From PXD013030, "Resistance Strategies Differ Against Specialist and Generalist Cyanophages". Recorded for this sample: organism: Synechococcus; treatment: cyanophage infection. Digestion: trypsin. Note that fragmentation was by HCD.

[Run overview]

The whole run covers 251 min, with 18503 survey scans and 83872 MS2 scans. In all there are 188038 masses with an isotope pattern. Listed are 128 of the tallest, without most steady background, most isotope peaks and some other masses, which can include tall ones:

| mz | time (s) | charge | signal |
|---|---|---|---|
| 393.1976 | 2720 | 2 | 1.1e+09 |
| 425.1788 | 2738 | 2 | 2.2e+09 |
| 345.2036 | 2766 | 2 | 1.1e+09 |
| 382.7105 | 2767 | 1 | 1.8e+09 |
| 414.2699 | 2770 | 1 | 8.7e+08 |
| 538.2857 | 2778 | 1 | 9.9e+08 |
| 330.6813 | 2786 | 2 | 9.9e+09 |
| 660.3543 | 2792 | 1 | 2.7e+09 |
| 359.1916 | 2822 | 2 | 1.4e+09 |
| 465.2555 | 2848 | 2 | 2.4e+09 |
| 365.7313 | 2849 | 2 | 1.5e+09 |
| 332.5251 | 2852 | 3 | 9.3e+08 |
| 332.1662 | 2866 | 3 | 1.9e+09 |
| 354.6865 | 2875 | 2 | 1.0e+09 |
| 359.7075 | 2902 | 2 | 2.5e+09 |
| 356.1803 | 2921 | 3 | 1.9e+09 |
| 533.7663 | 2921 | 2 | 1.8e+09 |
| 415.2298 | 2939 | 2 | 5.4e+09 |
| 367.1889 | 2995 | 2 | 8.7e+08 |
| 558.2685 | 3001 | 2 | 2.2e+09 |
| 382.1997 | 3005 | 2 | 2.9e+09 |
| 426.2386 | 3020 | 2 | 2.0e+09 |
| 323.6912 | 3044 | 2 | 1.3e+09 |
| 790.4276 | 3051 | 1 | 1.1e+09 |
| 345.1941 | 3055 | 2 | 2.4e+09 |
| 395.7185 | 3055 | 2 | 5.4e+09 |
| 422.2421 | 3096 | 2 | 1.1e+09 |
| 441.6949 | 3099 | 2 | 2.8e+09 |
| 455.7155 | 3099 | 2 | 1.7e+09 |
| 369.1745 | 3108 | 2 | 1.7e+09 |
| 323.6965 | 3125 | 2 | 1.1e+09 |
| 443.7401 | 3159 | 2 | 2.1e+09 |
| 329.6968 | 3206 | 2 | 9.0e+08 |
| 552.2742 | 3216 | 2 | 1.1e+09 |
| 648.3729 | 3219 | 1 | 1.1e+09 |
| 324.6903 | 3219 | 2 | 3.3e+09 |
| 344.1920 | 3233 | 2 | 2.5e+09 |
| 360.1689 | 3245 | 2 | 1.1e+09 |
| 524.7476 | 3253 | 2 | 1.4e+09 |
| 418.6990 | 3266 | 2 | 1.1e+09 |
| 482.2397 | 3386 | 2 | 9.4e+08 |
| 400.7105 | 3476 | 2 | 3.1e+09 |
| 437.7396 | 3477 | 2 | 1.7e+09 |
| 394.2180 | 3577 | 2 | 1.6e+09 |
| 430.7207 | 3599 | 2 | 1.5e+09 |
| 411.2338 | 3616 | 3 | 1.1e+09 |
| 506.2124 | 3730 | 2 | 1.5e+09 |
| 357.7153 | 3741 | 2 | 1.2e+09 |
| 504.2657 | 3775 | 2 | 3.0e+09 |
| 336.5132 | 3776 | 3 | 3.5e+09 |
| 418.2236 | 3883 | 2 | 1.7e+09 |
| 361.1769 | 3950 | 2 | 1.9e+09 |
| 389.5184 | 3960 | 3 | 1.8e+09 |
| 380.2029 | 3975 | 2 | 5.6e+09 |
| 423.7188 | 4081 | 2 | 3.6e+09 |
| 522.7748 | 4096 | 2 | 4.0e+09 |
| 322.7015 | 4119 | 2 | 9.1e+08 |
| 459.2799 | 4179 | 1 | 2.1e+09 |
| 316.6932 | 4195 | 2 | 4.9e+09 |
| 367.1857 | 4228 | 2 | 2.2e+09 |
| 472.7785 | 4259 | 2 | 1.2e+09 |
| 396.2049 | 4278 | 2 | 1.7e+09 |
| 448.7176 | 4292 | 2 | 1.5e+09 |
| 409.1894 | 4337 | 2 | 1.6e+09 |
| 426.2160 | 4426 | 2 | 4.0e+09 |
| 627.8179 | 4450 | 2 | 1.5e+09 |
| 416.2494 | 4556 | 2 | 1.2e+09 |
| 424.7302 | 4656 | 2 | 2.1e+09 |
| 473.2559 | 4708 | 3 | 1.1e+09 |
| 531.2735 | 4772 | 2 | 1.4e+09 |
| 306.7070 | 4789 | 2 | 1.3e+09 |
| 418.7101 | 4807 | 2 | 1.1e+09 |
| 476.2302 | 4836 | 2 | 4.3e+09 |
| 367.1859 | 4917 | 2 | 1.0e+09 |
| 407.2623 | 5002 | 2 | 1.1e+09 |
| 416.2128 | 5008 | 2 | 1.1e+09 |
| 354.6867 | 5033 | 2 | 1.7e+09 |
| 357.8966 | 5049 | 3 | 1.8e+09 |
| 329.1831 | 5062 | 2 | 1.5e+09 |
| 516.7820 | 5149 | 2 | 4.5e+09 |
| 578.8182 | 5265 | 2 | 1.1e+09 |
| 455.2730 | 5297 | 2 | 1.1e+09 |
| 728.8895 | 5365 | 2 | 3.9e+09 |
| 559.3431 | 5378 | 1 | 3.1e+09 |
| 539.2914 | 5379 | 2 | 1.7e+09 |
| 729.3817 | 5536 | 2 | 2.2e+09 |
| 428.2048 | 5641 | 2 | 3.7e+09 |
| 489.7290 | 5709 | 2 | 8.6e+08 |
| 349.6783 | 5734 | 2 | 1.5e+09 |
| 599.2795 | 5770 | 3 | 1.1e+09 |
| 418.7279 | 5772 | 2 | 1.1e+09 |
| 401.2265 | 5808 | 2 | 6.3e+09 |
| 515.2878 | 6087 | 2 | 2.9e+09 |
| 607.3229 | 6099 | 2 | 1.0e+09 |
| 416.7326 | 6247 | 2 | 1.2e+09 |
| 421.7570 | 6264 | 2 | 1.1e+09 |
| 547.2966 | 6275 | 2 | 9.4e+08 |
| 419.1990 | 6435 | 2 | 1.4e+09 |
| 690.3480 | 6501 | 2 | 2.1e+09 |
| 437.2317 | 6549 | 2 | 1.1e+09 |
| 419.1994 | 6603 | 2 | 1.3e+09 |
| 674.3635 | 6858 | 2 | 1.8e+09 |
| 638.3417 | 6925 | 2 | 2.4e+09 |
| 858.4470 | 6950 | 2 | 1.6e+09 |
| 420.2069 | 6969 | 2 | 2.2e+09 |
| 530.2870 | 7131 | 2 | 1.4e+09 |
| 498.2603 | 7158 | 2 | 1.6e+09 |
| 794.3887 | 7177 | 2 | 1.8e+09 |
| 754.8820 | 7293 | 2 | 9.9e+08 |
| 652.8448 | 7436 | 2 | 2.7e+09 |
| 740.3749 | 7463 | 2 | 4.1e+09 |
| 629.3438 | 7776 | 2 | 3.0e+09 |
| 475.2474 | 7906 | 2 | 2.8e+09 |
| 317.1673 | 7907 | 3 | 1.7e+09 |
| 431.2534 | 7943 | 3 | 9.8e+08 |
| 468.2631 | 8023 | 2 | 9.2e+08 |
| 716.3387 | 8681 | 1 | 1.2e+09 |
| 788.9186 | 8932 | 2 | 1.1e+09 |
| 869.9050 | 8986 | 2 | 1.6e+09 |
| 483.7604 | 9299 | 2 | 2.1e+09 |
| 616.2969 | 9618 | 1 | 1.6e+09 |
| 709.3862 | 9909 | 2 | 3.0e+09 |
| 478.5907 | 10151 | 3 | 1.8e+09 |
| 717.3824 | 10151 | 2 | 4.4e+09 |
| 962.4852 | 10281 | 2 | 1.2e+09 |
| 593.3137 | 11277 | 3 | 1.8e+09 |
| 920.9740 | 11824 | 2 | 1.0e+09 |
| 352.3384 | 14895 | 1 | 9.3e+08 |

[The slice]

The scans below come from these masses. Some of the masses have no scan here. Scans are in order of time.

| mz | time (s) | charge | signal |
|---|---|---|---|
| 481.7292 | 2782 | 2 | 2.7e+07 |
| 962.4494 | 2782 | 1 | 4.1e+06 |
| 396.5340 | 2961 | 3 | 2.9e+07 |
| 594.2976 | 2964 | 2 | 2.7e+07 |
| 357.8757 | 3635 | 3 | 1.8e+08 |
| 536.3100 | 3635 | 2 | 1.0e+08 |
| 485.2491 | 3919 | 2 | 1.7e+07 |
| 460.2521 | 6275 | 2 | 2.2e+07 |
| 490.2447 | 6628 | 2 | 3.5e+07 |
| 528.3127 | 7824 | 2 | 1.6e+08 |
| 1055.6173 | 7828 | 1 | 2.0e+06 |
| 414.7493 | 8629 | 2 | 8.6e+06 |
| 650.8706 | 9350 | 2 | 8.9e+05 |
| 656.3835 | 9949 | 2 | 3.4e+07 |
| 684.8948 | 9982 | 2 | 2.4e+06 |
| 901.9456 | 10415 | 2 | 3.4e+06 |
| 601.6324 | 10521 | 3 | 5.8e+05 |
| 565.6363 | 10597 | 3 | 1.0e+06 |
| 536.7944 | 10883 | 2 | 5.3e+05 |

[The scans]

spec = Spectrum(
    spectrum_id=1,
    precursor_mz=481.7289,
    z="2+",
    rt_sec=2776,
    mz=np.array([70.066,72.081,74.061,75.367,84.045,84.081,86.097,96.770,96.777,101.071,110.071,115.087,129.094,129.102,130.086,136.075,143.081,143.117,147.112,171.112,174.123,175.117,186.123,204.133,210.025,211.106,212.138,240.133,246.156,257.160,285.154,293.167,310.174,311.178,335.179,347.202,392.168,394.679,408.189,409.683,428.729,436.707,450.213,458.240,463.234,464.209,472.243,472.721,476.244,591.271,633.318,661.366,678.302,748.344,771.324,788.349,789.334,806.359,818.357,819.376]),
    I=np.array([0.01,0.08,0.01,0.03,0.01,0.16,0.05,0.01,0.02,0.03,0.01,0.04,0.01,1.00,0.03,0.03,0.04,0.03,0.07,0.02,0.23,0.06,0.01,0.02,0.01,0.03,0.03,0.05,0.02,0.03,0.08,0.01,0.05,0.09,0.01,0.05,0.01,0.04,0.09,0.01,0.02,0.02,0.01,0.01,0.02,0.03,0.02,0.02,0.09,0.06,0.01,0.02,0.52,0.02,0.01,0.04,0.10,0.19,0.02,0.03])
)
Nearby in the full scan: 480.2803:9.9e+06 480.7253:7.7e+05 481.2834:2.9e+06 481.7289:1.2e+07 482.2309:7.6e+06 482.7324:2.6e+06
Interpretation: (+57.02)-VQSDETAR 90%
Annotation: 129.102: a1 | 678.302: y6 | 806.359: y7 | 789.334: y7-17 | 476.244: y4 | 285.154: b2 | 72.081: imm. V | 591.271: y5 | 175.117: y1 | 347.202: y3 | 394.679: y7-18(2+) | 101.071: imm. Q | 257.160: a2 | 472.721: precursor-18(2+) | 246.156: y2 | 74.061: imm. T | 84.045: imm. E-18

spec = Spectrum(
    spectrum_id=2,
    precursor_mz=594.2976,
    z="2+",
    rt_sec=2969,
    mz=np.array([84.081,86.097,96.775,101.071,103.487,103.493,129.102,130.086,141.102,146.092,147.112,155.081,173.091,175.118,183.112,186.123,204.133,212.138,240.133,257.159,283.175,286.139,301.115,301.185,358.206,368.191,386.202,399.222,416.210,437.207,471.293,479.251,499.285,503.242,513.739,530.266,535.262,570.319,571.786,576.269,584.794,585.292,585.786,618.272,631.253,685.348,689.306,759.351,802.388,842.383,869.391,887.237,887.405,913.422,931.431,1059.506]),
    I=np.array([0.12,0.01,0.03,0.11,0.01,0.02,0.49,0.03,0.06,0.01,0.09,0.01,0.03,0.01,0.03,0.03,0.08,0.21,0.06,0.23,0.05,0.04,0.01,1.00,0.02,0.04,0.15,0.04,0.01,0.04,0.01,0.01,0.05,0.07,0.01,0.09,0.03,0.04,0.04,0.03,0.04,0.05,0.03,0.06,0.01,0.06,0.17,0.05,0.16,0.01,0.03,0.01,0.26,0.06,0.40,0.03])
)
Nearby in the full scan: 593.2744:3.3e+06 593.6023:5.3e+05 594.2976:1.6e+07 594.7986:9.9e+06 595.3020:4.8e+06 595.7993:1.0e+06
Interpretation: (+57.02)-AKEIADSDPGK 85%
Annotation: 301.185: y3 | 129.102: y1-18 | 931.431: y9 | 887.405: b8 | 257.159: b2 | 689.306: y7 | 802.388: y8 | 386.202: b3 | 84.081: imm. K-17 | 101.071: a1 | 147.112: y1 | 530.266: y10(2+) | 204.133: y2 | 503.242: y5 | 913.422: y9-18 | 618.272: y6 | 240.133: b2-17 | 685.348: b6 | 499.285: b4 | 585.292: precursor-18(2+) | 283.175: y3-18 | 570.319: b5 | 368.191: b3-18 | 186.123: y2-18 | 585.786: precursor-17(2+) | 869.391: b8-18 | 130.086: y1-17 | 358.206: a3 | 416.210: y4 | 471.293: a4 | 86.097: imm. L/I | 155.081: internal-PG

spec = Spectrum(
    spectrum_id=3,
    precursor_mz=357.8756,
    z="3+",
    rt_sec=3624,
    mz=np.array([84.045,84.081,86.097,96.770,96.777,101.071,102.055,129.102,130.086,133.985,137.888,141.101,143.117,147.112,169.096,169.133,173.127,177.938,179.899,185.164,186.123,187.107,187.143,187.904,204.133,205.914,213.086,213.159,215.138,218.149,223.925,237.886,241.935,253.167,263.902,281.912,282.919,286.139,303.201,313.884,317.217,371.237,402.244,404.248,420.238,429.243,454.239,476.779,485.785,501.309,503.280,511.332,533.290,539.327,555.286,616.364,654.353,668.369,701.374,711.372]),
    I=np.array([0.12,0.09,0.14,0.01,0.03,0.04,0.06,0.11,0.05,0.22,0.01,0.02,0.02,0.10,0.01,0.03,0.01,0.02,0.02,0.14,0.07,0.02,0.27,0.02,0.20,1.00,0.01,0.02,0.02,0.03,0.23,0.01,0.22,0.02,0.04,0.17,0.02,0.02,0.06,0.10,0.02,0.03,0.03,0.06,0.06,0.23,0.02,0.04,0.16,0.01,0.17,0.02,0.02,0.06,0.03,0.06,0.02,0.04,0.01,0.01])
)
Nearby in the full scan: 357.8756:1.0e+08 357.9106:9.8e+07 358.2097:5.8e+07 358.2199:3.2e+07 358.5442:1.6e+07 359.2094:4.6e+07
Interpretation: TIRPAETVGK 99%
Annotation: 187.143: a2 | 429.243: y8(2+) | 204.133: y2 | 485.785: y9(2+) | 86.097: imm. L/I | 84.045: imm. E-18 | 129.102: y1-18 | 147.112: y1 | 84.081: imm. K-17 | 186.123: b3(2+) | 420.238: y8-18(2+) | 404.248: y4 | 102.055: imm. E | 303.201: y3 | 539.327: b5 | 130.086: y1-17 | 668.369: b6 | 476.779: y9-18(2+) | 371.237: b3 | 454.239: internal-RPAE | 187.107: y2-17 | 533.290: y5 | 511.332: a5 | 215.138: b2 | 701.374: y7

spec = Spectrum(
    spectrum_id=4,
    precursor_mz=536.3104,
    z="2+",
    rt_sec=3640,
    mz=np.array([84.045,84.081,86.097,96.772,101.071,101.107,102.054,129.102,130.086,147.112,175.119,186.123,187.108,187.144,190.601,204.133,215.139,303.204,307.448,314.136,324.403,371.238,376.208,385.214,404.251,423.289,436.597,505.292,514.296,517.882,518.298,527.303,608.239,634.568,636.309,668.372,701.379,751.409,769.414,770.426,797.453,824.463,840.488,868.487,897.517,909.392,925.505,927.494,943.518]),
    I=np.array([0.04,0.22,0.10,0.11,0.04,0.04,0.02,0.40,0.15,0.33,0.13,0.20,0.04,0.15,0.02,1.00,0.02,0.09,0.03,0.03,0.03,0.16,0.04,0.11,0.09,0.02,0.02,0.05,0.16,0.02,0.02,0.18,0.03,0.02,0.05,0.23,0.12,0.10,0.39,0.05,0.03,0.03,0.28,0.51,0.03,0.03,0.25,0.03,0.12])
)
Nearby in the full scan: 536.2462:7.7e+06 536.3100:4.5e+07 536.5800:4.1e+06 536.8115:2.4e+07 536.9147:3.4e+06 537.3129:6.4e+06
Same neutral mass as scan 3, at another charge and at about the same time. Recurring here: scan 3's b2, b3, b6, y1, y2, y3, y4 and y7.
Interpretation: TIRPAETVGK 99%
Annotation: 204.133: y2 | 868.487: b8 | 129.102: y1-18 | 769.414: b7 | 147.112: y1 | 840.488: a8 | 925.505: b9 | 668.372: b6 | 84.081: imm. K-17 | 186.123: y2-18 | 527.303: precursor-18(2+) | 371.238: b3 | 130.086: y1-17 | 187.144: a2 | 701.379: y7 | 385.214: b7(2+) | 86.097: imm. L/I | 751.409: b7-18 | 404.251: y4 | 303.204: y3 | 376.208: b7-18(2+) | 101.107: imm. K | 187.108: y2-17 | 84.045: imm. E-18 | 897.517: a9 | 102.054: imm. E | 215.139: b2

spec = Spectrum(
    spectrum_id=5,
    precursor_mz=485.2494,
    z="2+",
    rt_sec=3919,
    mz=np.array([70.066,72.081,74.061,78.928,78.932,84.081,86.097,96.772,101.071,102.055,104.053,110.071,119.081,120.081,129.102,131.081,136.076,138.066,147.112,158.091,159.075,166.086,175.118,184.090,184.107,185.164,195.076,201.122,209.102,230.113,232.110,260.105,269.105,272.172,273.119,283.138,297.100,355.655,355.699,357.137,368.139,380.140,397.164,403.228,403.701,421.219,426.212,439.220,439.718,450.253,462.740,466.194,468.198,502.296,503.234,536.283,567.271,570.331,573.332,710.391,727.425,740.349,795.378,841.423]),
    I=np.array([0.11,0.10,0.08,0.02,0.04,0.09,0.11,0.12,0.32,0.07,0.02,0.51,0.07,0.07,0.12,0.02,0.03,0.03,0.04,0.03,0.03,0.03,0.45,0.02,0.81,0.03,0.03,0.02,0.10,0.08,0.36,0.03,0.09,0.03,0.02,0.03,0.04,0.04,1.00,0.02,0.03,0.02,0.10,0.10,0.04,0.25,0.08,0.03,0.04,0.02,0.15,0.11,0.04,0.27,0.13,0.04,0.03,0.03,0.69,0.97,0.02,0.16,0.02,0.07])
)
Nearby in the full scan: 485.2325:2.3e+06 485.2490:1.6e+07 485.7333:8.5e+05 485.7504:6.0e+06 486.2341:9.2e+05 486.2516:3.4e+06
Interpretation: (+57.02)-AMHAVIDR 80%
Annotation: 355.699: y6(2+) | 710.391: y6 | 573.332: y5 | 110.071: imm. H | 175.118: y1 | 232.110: a2 | 101.071: a1 | 502.296: y4 | 421.219: y7(2+) | 86.097: imm. L/I | 209.102: internal-HA | 403.228: y3 | 397.164: b3 | 72.081: imm. V | 269.105: internal-MH | 841.423: y7 | 468.198: b4 | 567.271: b5 | 260.105: b2 | 158.091: y1-17 | 273.119: y2-17 | 795.378: b7 | 104.053: imm. M

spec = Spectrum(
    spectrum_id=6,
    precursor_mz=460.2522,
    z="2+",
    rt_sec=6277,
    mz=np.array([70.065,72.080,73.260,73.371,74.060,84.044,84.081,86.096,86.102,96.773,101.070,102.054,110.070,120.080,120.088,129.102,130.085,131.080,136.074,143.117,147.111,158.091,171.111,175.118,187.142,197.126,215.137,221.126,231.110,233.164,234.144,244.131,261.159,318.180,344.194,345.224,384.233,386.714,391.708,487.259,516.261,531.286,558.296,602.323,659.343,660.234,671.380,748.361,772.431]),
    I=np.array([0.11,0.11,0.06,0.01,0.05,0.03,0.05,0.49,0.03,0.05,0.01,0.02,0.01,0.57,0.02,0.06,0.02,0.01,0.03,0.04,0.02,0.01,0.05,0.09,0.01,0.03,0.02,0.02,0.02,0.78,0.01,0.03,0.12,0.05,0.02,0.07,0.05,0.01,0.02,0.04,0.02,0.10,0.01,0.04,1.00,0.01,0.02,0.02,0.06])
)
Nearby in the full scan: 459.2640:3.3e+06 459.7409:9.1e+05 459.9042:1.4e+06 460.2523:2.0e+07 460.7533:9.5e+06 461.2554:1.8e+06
Interpretation: FIGAGEGIR 99%
Annotation: 659.343: y7 | 233.164: a2 | 120.080: imm. F | 86.096: imm. L/I | 261.159: b2 | 531.286: y5 | 175.118: y1 | 345.224: y3 | 772.431: y8 | 171.111: internal-IG | 318.180: b3 | 602.323: y6 | 143.117: internal-IG-28 | 84.044: imm. E-18 | 102.054: imm. E | 386.714: y8(2+) | 158.091: y1-17

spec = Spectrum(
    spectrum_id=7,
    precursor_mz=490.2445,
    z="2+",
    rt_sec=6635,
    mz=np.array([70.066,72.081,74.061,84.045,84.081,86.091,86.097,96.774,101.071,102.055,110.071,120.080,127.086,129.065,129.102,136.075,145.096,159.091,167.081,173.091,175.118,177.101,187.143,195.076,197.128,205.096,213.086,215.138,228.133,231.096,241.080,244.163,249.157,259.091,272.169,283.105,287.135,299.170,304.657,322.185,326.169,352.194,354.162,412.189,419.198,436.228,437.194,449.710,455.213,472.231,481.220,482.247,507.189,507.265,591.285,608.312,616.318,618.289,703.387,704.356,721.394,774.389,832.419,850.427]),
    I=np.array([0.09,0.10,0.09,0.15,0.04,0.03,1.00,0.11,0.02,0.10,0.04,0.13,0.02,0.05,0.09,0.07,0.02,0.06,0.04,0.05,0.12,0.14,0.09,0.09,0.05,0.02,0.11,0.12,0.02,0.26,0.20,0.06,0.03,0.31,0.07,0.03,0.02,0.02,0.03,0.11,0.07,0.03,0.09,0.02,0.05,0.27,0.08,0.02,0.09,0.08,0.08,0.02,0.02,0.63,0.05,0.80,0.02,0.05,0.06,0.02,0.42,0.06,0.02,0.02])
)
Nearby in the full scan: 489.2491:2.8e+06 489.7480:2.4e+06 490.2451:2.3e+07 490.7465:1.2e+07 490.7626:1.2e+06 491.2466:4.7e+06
Interpretation: EELTANFR 99%
Annotation: 86.097: imm. L/I | 608.312: y5 | 507.265: y4 | 721.394: y6 | 259.091: b2 | 436.228: y3 | 231.096: a2 | 241.080: b2-18 | 84.045: imm. E-18 | 120.080: imm. F | 175.118: y1 | 215.138: internal-LT | 322.185: y2 | 102.055: a1 | 354.162: b3-18 | 187.143: internal-LT-28 | 455.213: b4-18 | 74.061: imm. T | 703.387: y6-18 | 173.091: internal-TA | 591.285: y5-17 | 419.198: y3-17 | 197.128: internal-LT-18 | 304.657: y5(2+) | 352.194: y6-18(2+) | 145.096: internal-TA-28 | 287.135: internal-TAN | 832.419: y7-18

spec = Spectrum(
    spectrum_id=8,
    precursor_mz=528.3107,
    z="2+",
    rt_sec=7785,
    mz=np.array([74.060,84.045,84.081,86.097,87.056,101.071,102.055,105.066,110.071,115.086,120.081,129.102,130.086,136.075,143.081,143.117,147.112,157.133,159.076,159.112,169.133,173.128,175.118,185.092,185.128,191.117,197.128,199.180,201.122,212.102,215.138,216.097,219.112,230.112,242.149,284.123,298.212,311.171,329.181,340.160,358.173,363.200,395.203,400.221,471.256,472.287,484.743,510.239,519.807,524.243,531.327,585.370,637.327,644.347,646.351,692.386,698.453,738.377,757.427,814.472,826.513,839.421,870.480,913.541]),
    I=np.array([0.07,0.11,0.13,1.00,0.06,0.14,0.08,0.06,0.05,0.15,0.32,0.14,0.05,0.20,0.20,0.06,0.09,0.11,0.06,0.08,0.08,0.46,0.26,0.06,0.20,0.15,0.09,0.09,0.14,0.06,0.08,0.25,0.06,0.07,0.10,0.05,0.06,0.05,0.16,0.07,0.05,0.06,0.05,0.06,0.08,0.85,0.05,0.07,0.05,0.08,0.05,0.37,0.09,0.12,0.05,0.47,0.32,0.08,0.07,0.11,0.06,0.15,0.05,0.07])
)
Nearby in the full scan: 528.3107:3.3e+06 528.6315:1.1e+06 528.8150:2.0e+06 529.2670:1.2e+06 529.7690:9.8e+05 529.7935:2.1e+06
Interpretation: AASQLIPLSR 99%
Annotation: 86.097: imm. L/I | 472.287: y4 | 585.370: y5 | 698.453: y6 | 175.118: y1 | 143.081: b2 | 329.181: internal-SQL | 115.086: a2 | 101.071: imm. Q | 84.045: imm. Q-17 | 471.256: b5 | 913.541: y8 | 340.160: b4-18 | 230.112: b3 | 212.102: b3-18 | 826.513: y7 | 311.171: internal-SQL-18 | 358.173: b4
Another precursor seems to contribute: AFTTLEGYR, charge 2, m/z 529.27; its peaks: 219.112: b2 | 395.203: y3 | 524.243: y4 | 637.327: y5 | 738.377: y6 | 839.421: y7

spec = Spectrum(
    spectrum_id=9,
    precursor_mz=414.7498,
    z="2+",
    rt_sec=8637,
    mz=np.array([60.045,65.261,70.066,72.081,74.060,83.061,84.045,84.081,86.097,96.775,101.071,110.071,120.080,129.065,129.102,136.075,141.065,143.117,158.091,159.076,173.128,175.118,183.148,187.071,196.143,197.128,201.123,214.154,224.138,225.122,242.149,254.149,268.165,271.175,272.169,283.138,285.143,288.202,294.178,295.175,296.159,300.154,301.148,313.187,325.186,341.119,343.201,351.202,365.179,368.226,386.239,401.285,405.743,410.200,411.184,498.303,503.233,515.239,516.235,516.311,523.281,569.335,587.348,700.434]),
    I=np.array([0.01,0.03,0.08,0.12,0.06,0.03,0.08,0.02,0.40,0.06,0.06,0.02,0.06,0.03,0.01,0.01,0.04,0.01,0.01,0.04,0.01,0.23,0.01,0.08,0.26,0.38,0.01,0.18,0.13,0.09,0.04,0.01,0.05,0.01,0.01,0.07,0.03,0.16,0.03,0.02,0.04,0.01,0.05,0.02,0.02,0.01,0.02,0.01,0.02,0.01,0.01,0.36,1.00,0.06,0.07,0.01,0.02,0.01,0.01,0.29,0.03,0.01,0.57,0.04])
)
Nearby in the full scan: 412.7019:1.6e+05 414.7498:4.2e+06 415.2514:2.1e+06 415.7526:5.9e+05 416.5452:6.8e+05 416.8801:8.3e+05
Interpretation: QLADLLR 99%
Annotation: 405.743: precursor-18(2+) | 587.348: y5 | 86.097: imm. L/I | 401.285: y3 | 516.311: y4 | 175.118: y1 | 214.154: a2 | 288.202: y2 | 224.138: b2-18 | 225.122: b2-17 | 84.045: imm. Q-17 | 187.071: internal-AD | 411.184: b4-17 | 101.071: a1 | 410.200: b4-18 | 700.434: y6 | 159.076: internal-AD-28 | 242.149: b2 | 296.159: b3-17 | 523.281: b5-18 | 294.178: y5(2+) | 295.175: b3-18 | 313.187: b3 | 569.335: y5-18 | 158.091: y1-17 | 300.154: internal-LAD | 498.303: y4-18 | 271.175: y2-17

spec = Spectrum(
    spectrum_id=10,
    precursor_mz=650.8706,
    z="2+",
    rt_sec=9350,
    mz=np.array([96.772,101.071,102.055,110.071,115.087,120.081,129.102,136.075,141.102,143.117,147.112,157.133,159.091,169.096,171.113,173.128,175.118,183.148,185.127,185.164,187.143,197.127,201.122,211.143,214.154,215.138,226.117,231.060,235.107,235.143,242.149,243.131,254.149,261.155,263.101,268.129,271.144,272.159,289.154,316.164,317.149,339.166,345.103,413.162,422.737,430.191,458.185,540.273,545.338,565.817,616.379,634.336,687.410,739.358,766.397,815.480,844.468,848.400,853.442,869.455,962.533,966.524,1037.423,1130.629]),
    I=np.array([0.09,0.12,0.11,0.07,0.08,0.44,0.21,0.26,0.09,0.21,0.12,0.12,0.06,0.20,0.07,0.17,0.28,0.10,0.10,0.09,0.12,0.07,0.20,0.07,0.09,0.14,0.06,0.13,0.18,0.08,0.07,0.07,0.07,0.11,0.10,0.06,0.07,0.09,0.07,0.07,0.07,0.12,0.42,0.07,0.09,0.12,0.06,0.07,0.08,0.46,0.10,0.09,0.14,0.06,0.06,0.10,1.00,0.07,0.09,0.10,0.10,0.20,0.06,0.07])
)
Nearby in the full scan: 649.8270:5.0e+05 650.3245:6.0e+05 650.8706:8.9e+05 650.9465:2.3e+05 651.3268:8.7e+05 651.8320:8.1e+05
Interpretation: AVPAFQAAGVTLR 99%
Annotation: 565.817: y11(2+) | 120.081: imm. F | 175.118: y1 | 143.117: a2 | 687.410: y7 | 101.071: imm. Q | 962.533: y9 | 815.480: y8 | 616.379: y6 | 545.338: y5 | 171.113: b2 | 1130.629: y11 | 316.164: internal-PAF

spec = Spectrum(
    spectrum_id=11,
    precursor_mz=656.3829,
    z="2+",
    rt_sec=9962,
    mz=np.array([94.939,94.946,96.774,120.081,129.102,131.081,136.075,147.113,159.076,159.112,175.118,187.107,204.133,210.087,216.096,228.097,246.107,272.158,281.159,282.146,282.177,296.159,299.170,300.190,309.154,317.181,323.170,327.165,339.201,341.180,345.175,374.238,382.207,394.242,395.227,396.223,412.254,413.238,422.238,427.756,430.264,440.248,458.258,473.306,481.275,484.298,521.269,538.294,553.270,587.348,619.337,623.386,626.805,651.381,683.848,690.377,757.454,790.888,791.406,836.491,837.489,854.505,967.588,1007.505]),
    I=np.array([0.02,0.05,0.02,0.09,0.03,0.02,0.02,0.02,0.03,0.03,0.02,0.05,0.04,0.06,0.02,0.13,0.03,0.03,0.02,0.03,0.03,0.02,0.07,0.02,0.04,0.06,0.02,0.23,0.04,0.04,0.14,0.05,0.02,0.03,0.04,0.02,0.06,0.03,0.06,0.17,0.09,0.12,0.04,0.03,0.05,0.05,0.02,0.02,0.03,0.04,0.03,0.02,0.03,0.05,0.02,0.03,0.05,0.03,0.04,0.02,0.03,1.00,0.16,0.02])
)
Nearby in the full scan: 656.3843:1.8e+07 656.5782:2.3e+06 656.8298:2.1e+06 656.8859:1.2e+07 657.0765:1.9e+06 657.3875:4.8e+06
Interpretation: GTSVLPGINVGIGK 99%
Annotation: 854.505: y9 | 327.165: b4-18 | 427.756: y9(2+) | 967.588: y10 | 345.175: b4 | 228.097: b3-18 | 440.248: b5-18 | 430.264: a5 | 317.181: a4 | 484.298: y10(2+) | 757.454: y8 | 187.107: y2-17 | 481.275: internal-PGINV | 374.238: y4 | 587.348: y6 | 204.133: y2 | 458.258: b5 | 246.107: b3 | 159.076: b2 | 473.306: y5 | 129.102: y1-18 | 538.294: internal-PGINVG | 382.207: internal-PGIN | 131.081: a2 | 147.113: y1 | 300.190: y3-17

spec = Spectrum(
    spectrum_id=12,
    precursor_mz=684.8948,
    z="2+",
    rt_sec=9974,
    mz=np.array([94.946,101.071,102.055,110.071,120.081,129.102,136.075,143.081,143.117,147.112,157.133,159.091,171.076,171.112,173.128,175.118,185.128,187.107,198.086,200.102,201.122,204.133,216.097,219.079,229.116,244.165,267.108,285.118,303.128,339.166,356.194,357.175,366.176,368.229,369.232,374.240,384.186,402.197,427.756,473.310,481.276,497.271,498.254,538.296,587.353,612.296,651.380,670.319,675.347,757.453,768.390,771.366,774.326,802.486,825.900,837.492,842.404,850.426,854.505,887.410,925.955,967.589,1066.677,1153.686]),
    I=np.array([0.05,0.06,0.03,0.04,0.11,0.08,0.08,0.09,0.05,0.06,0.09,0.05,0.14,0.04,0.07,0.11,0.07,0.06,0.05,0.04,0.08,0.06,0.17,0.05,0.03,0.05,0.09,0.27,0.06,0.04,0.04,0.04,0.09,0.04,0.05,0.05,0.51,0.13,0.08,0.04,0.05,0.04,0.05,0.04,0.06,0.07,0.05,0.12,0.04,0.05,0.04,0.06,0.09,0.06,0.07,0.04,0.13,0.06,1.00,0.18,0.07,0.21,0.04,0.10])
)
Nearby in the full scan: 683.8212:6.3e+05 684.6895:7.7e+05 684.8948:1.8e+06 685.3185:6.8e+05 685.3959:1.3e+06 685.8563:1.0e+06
Relative to scan 11, the neutral mass is about 57.02 Da heavier. The peaks in common include that scan's y2, y4, y5, y6, y8, y9, y9(2+) and y10. Moved by the same mass: that scan's b2 to 216.097, b3 to 303.128, b4 to 402.197.
Interpretation: (+57.02)-GTSVLPGINVGIGK 65%
Annotation: 854.505: y9 | 384.186: b4-18 | 285.118: b3-18 | 967.589: y10 | 216.097: b2 | 402.197: b4 | 1153.686: y12 | 129.102: y1-18 | 427.756: y9(2+) | 303.128: b3 | 187.107: y2-17 | 147.112: y1 | 204.133: y2 | 587.353: y6 | 481.276: internal-PGINV | 198.086: b2-18 | 374.240: y4 | 143.117: internal-GI-28 | 757.453: y8 | 473.310: y5 | 497.271: b5-18 | 538.296: internal-PGINVG | 171.112: internal-GI

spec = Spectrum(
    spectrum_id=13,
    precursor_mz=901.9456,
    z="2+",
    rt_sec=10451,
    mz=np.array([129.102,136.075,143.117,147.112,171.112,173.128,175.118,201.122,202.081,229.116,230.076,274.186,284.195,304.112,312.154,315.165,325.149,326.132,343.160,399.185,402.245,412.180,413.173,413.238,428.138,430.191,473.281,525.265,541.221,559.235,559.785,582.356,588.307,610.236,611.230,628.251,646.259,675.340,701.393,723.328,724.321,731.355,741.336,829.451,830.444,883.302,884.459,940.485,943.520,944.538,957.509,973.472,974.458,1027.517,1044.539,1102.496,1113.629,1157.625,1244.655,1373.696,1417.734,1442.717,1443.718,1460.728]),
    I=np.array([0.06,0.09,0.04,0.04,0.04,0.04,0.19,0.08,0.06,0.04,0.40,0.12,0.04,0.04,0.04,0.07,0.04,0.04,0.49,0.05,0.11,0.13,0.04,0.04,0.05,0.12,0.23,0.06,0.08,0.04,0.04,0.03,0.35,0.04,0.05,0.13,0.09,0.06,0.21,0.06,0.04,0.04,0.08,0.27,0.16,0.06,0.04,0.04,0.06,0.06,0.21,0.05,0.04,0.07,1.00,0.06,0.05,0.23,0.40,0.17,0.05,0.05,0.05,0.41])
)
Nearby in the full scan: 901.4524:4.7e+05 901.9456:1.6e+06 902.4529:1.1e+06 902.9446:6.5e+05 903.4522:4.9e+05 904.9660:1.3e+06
Interpretation: NDISESISQQIDAQVR 99%
Annotation: 1044.539: y9 | 343.160: b3 | 1460.728: y13 | 230.076: b2 | 1244.655: y11 | 588.307: y5 | 829.451: y7 | 1157.625: y10 | 473.281: y4 | 957.509: y8 | 701.393: y6 | 175.118: y1 | 1373.696: y12 | 412.180: b4-18 | 628.251: b6-18 | 430.191: b4 | 274.186: y2 | 402.245: y3 | 201.122: internal-IS | 541.221: b5-18 | 741.336: b7-18 | 315.165: a3 | 1027.517: y9-17 | 202.081: a2 | 1102.496: b10 | 1443.718: y13-18 13C | 1442.717: y13-18 | 304.112: internal-SES | 940.485: y8-17 | 325.149: b3-18 | 173.128: internal-IS-28 | 559.235: b5 | 229.116: internal-DI | 326.132: b3-17

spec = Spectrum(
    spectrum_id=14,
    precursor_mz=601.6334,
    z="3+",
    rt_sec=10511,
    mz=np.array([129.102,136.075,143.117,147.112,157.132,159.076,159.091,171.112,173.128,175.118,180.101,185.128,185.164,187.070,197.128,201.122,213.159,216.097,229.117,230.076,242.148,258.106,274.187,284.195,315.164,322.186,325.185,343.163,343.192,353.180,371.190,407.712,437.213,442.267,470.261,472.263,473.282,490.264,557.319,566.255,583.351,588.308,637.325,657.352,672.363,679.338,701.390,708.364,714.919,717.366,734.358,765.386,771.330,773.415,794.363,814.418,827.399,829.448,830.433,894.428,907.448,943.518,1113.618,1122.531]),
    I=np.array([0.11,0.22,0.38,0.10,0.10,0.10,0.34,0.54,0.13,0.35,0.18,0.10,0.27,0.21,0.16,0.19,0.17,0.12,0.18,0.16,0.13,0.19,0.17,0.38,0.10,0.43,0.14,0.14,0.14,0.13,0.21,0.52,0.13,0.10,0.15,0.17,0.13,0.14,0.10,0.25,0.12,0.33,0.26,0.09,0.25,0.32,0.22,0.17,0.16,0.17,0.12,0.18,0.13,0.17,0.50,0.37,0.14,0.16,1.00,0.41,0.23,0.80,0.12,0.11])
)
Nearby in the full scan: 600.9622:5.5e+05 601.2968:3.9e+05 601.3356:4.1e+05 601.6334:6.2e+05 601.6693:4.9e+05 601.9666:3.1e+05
Same neutral mass as scan 13, in a different charge state. The peaks in common include that scan's b2, b3, y1, y2, y4, y5, y6 and y7.
Interpretation: NDISESISQQIDAQVR 90%
Annotation: 175.118: y1 | 588.308: y5 | 701.390: y6 | 274.187: y2 | 829.448: y7 | 230.076: b2 | 343.163: b3 | 473.282: y4 | 315.164: a3
Another precursor seems to contribute: HVGITEAGELDLEDFR, charge 3, m/z 600.97; its peaks: 322.186: y2 | 437.213: y3 | 566.255: y4 | 637.325: b6 | 679.338: y5 | 708.364: b7 | 765.386: b8 | 794.363: y6 | 894.428: b9 | 907.448: y7

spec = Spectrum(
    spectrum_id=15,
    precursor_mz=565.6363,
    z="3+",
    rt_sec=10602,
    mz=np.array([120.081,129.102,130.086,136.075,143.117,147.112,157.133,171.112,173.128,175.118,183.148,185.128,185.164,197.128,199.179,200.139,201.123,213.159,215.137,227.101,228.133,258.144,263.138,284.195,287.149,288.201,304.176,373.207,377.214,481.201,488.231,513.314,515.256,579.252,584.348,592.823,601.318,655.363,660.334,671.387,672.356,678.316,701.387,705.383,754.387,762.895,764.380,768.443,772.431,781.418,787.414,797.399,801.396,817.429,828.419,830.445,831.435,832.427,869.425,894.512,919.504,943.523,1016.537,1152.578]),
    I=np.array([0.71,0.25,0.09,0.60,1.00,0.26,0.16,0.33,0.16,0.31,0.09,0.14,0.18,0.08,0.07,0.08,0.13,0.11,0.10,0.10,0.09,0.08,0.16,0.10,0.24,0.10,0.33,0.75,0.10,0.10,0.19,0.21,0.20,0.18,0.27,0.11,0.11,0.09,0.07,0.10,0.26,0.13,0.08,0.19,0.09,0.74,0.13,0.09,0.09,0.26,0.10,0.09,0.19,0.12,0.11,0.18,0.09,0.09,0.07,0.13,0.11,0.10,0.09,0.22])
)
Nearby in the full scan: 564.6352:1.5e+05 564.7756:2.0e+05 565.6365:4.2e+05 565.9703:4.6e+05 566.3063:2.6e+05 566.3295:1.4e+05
Interpretation: GLDERPLLEAIDPEK 99%
Annotation: 143.117: a2 | 373.207: y3 | 762.895: y13(2+) | 171.112: b2 | 672.356: y6 | 147.112: y1 | 781.418: b7 | 129.102: y1-18 | 488.231: y4 | 705.383: y12(2+) | 801.396: y7 | 601.318: y5 | 130.086: y1-17 | 754.387: y13-17(2+) | 258.144: a3

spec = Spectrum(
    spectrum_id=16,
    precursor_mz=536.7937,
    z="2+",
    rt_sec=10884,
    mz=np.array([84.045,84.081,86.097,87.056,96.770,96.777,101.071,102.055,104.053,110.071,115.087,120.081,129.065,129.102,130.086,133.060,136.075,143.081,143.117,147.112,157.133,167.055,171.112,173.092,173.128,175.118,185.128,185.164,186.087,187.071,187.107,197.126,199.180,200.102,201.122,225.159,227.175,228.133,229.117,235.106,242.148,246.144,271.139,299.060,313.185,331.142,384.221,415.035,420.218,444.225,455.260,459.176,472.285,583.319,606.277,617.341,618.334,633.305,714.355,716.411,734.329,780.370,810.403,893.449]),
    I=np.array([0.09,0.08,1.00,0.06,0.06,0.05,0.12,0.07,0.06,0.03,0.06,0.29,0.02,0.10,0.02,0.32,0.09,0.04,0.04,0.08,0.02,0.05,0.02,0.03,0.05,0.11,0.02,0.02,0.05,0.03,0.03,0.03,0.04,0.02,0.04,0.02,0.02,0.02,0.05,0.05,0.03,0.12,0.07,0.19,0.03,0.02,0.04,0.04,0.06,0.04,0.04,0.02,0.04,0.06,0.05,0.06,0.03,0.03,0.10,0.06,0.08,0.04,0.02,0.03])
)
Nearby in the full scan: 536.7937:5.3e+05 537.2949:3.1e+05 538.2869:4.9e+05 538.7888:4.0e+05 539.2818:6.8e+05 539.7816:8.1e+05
Interpretation: AAQLAQMILN 99%
Annotation: 86.097: imm. L/I | 133.060: y1 | 101.071: imm. Q | 246.144: y2 | 714.355: b7 | 84.045: imm. Q-17 | 271.139: b3 | 104.053: imm. M | 115.087: a2 | 87.056: imm. N | 583.319: b6 | 229.117: y2-17 | 199.180: internal-IL-28 | 143.081: b2 | 455.260: b5 | 444.225: internal-LAQM | 384.221: b4 | 313.185: internal-AQL | 618.334: y5 | 242.148: internal-QL | 157.133: internal-LA-28 | 185.128: internal-LA | 331.142: internal-AQM | 200.102: internal-AQ | 227.175: internal-IL | 228.133: y2-18

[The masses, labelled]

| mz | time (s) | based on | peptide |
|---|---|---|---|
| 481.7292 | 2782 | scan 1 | (+57.02)-VQSDETAR |
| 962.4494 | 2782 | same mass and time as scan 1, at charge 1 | (+57.02)-VQSDETAR |
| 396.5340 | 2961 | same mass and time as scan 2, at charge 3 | (+57.02)-AKEIADSDPGK |
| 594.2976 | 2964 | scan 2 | (+57.02)-AKEIADSDPGK |
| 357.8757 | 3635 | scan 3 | TIRPAETVGK |
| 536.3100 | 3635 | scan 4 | TIRPAETVGK |
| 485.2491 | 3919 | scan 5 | (+57.02)-AMHAVIDR (uncertain) |
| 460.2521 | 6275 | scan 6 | FIGAGEGIR |
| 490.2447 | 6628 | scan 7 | EELTANFR |
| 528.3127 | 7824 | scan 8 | AASQLIPLSR |
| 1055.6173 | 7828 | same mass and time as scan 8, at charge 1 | AASQLIPLSR |
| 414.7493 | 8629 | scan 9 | QLADLLR |
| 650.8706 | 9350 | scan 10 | AVPAFQAAGVTLR |
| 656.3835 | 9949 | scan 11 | GTSVLPGINVGIGK |
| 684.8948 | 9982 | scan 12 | (+57.02)-GTSVLPGINVGIGK (uncertain) |
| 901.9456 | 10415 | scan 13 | NDISESISQQIDAQVR |
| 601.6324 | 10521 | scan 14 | NDISESISQQIDAQVR |
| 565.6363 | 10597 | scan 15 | GLDERPLLEAIDPEK |
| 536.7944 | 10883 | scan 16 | AAQLAQMILN |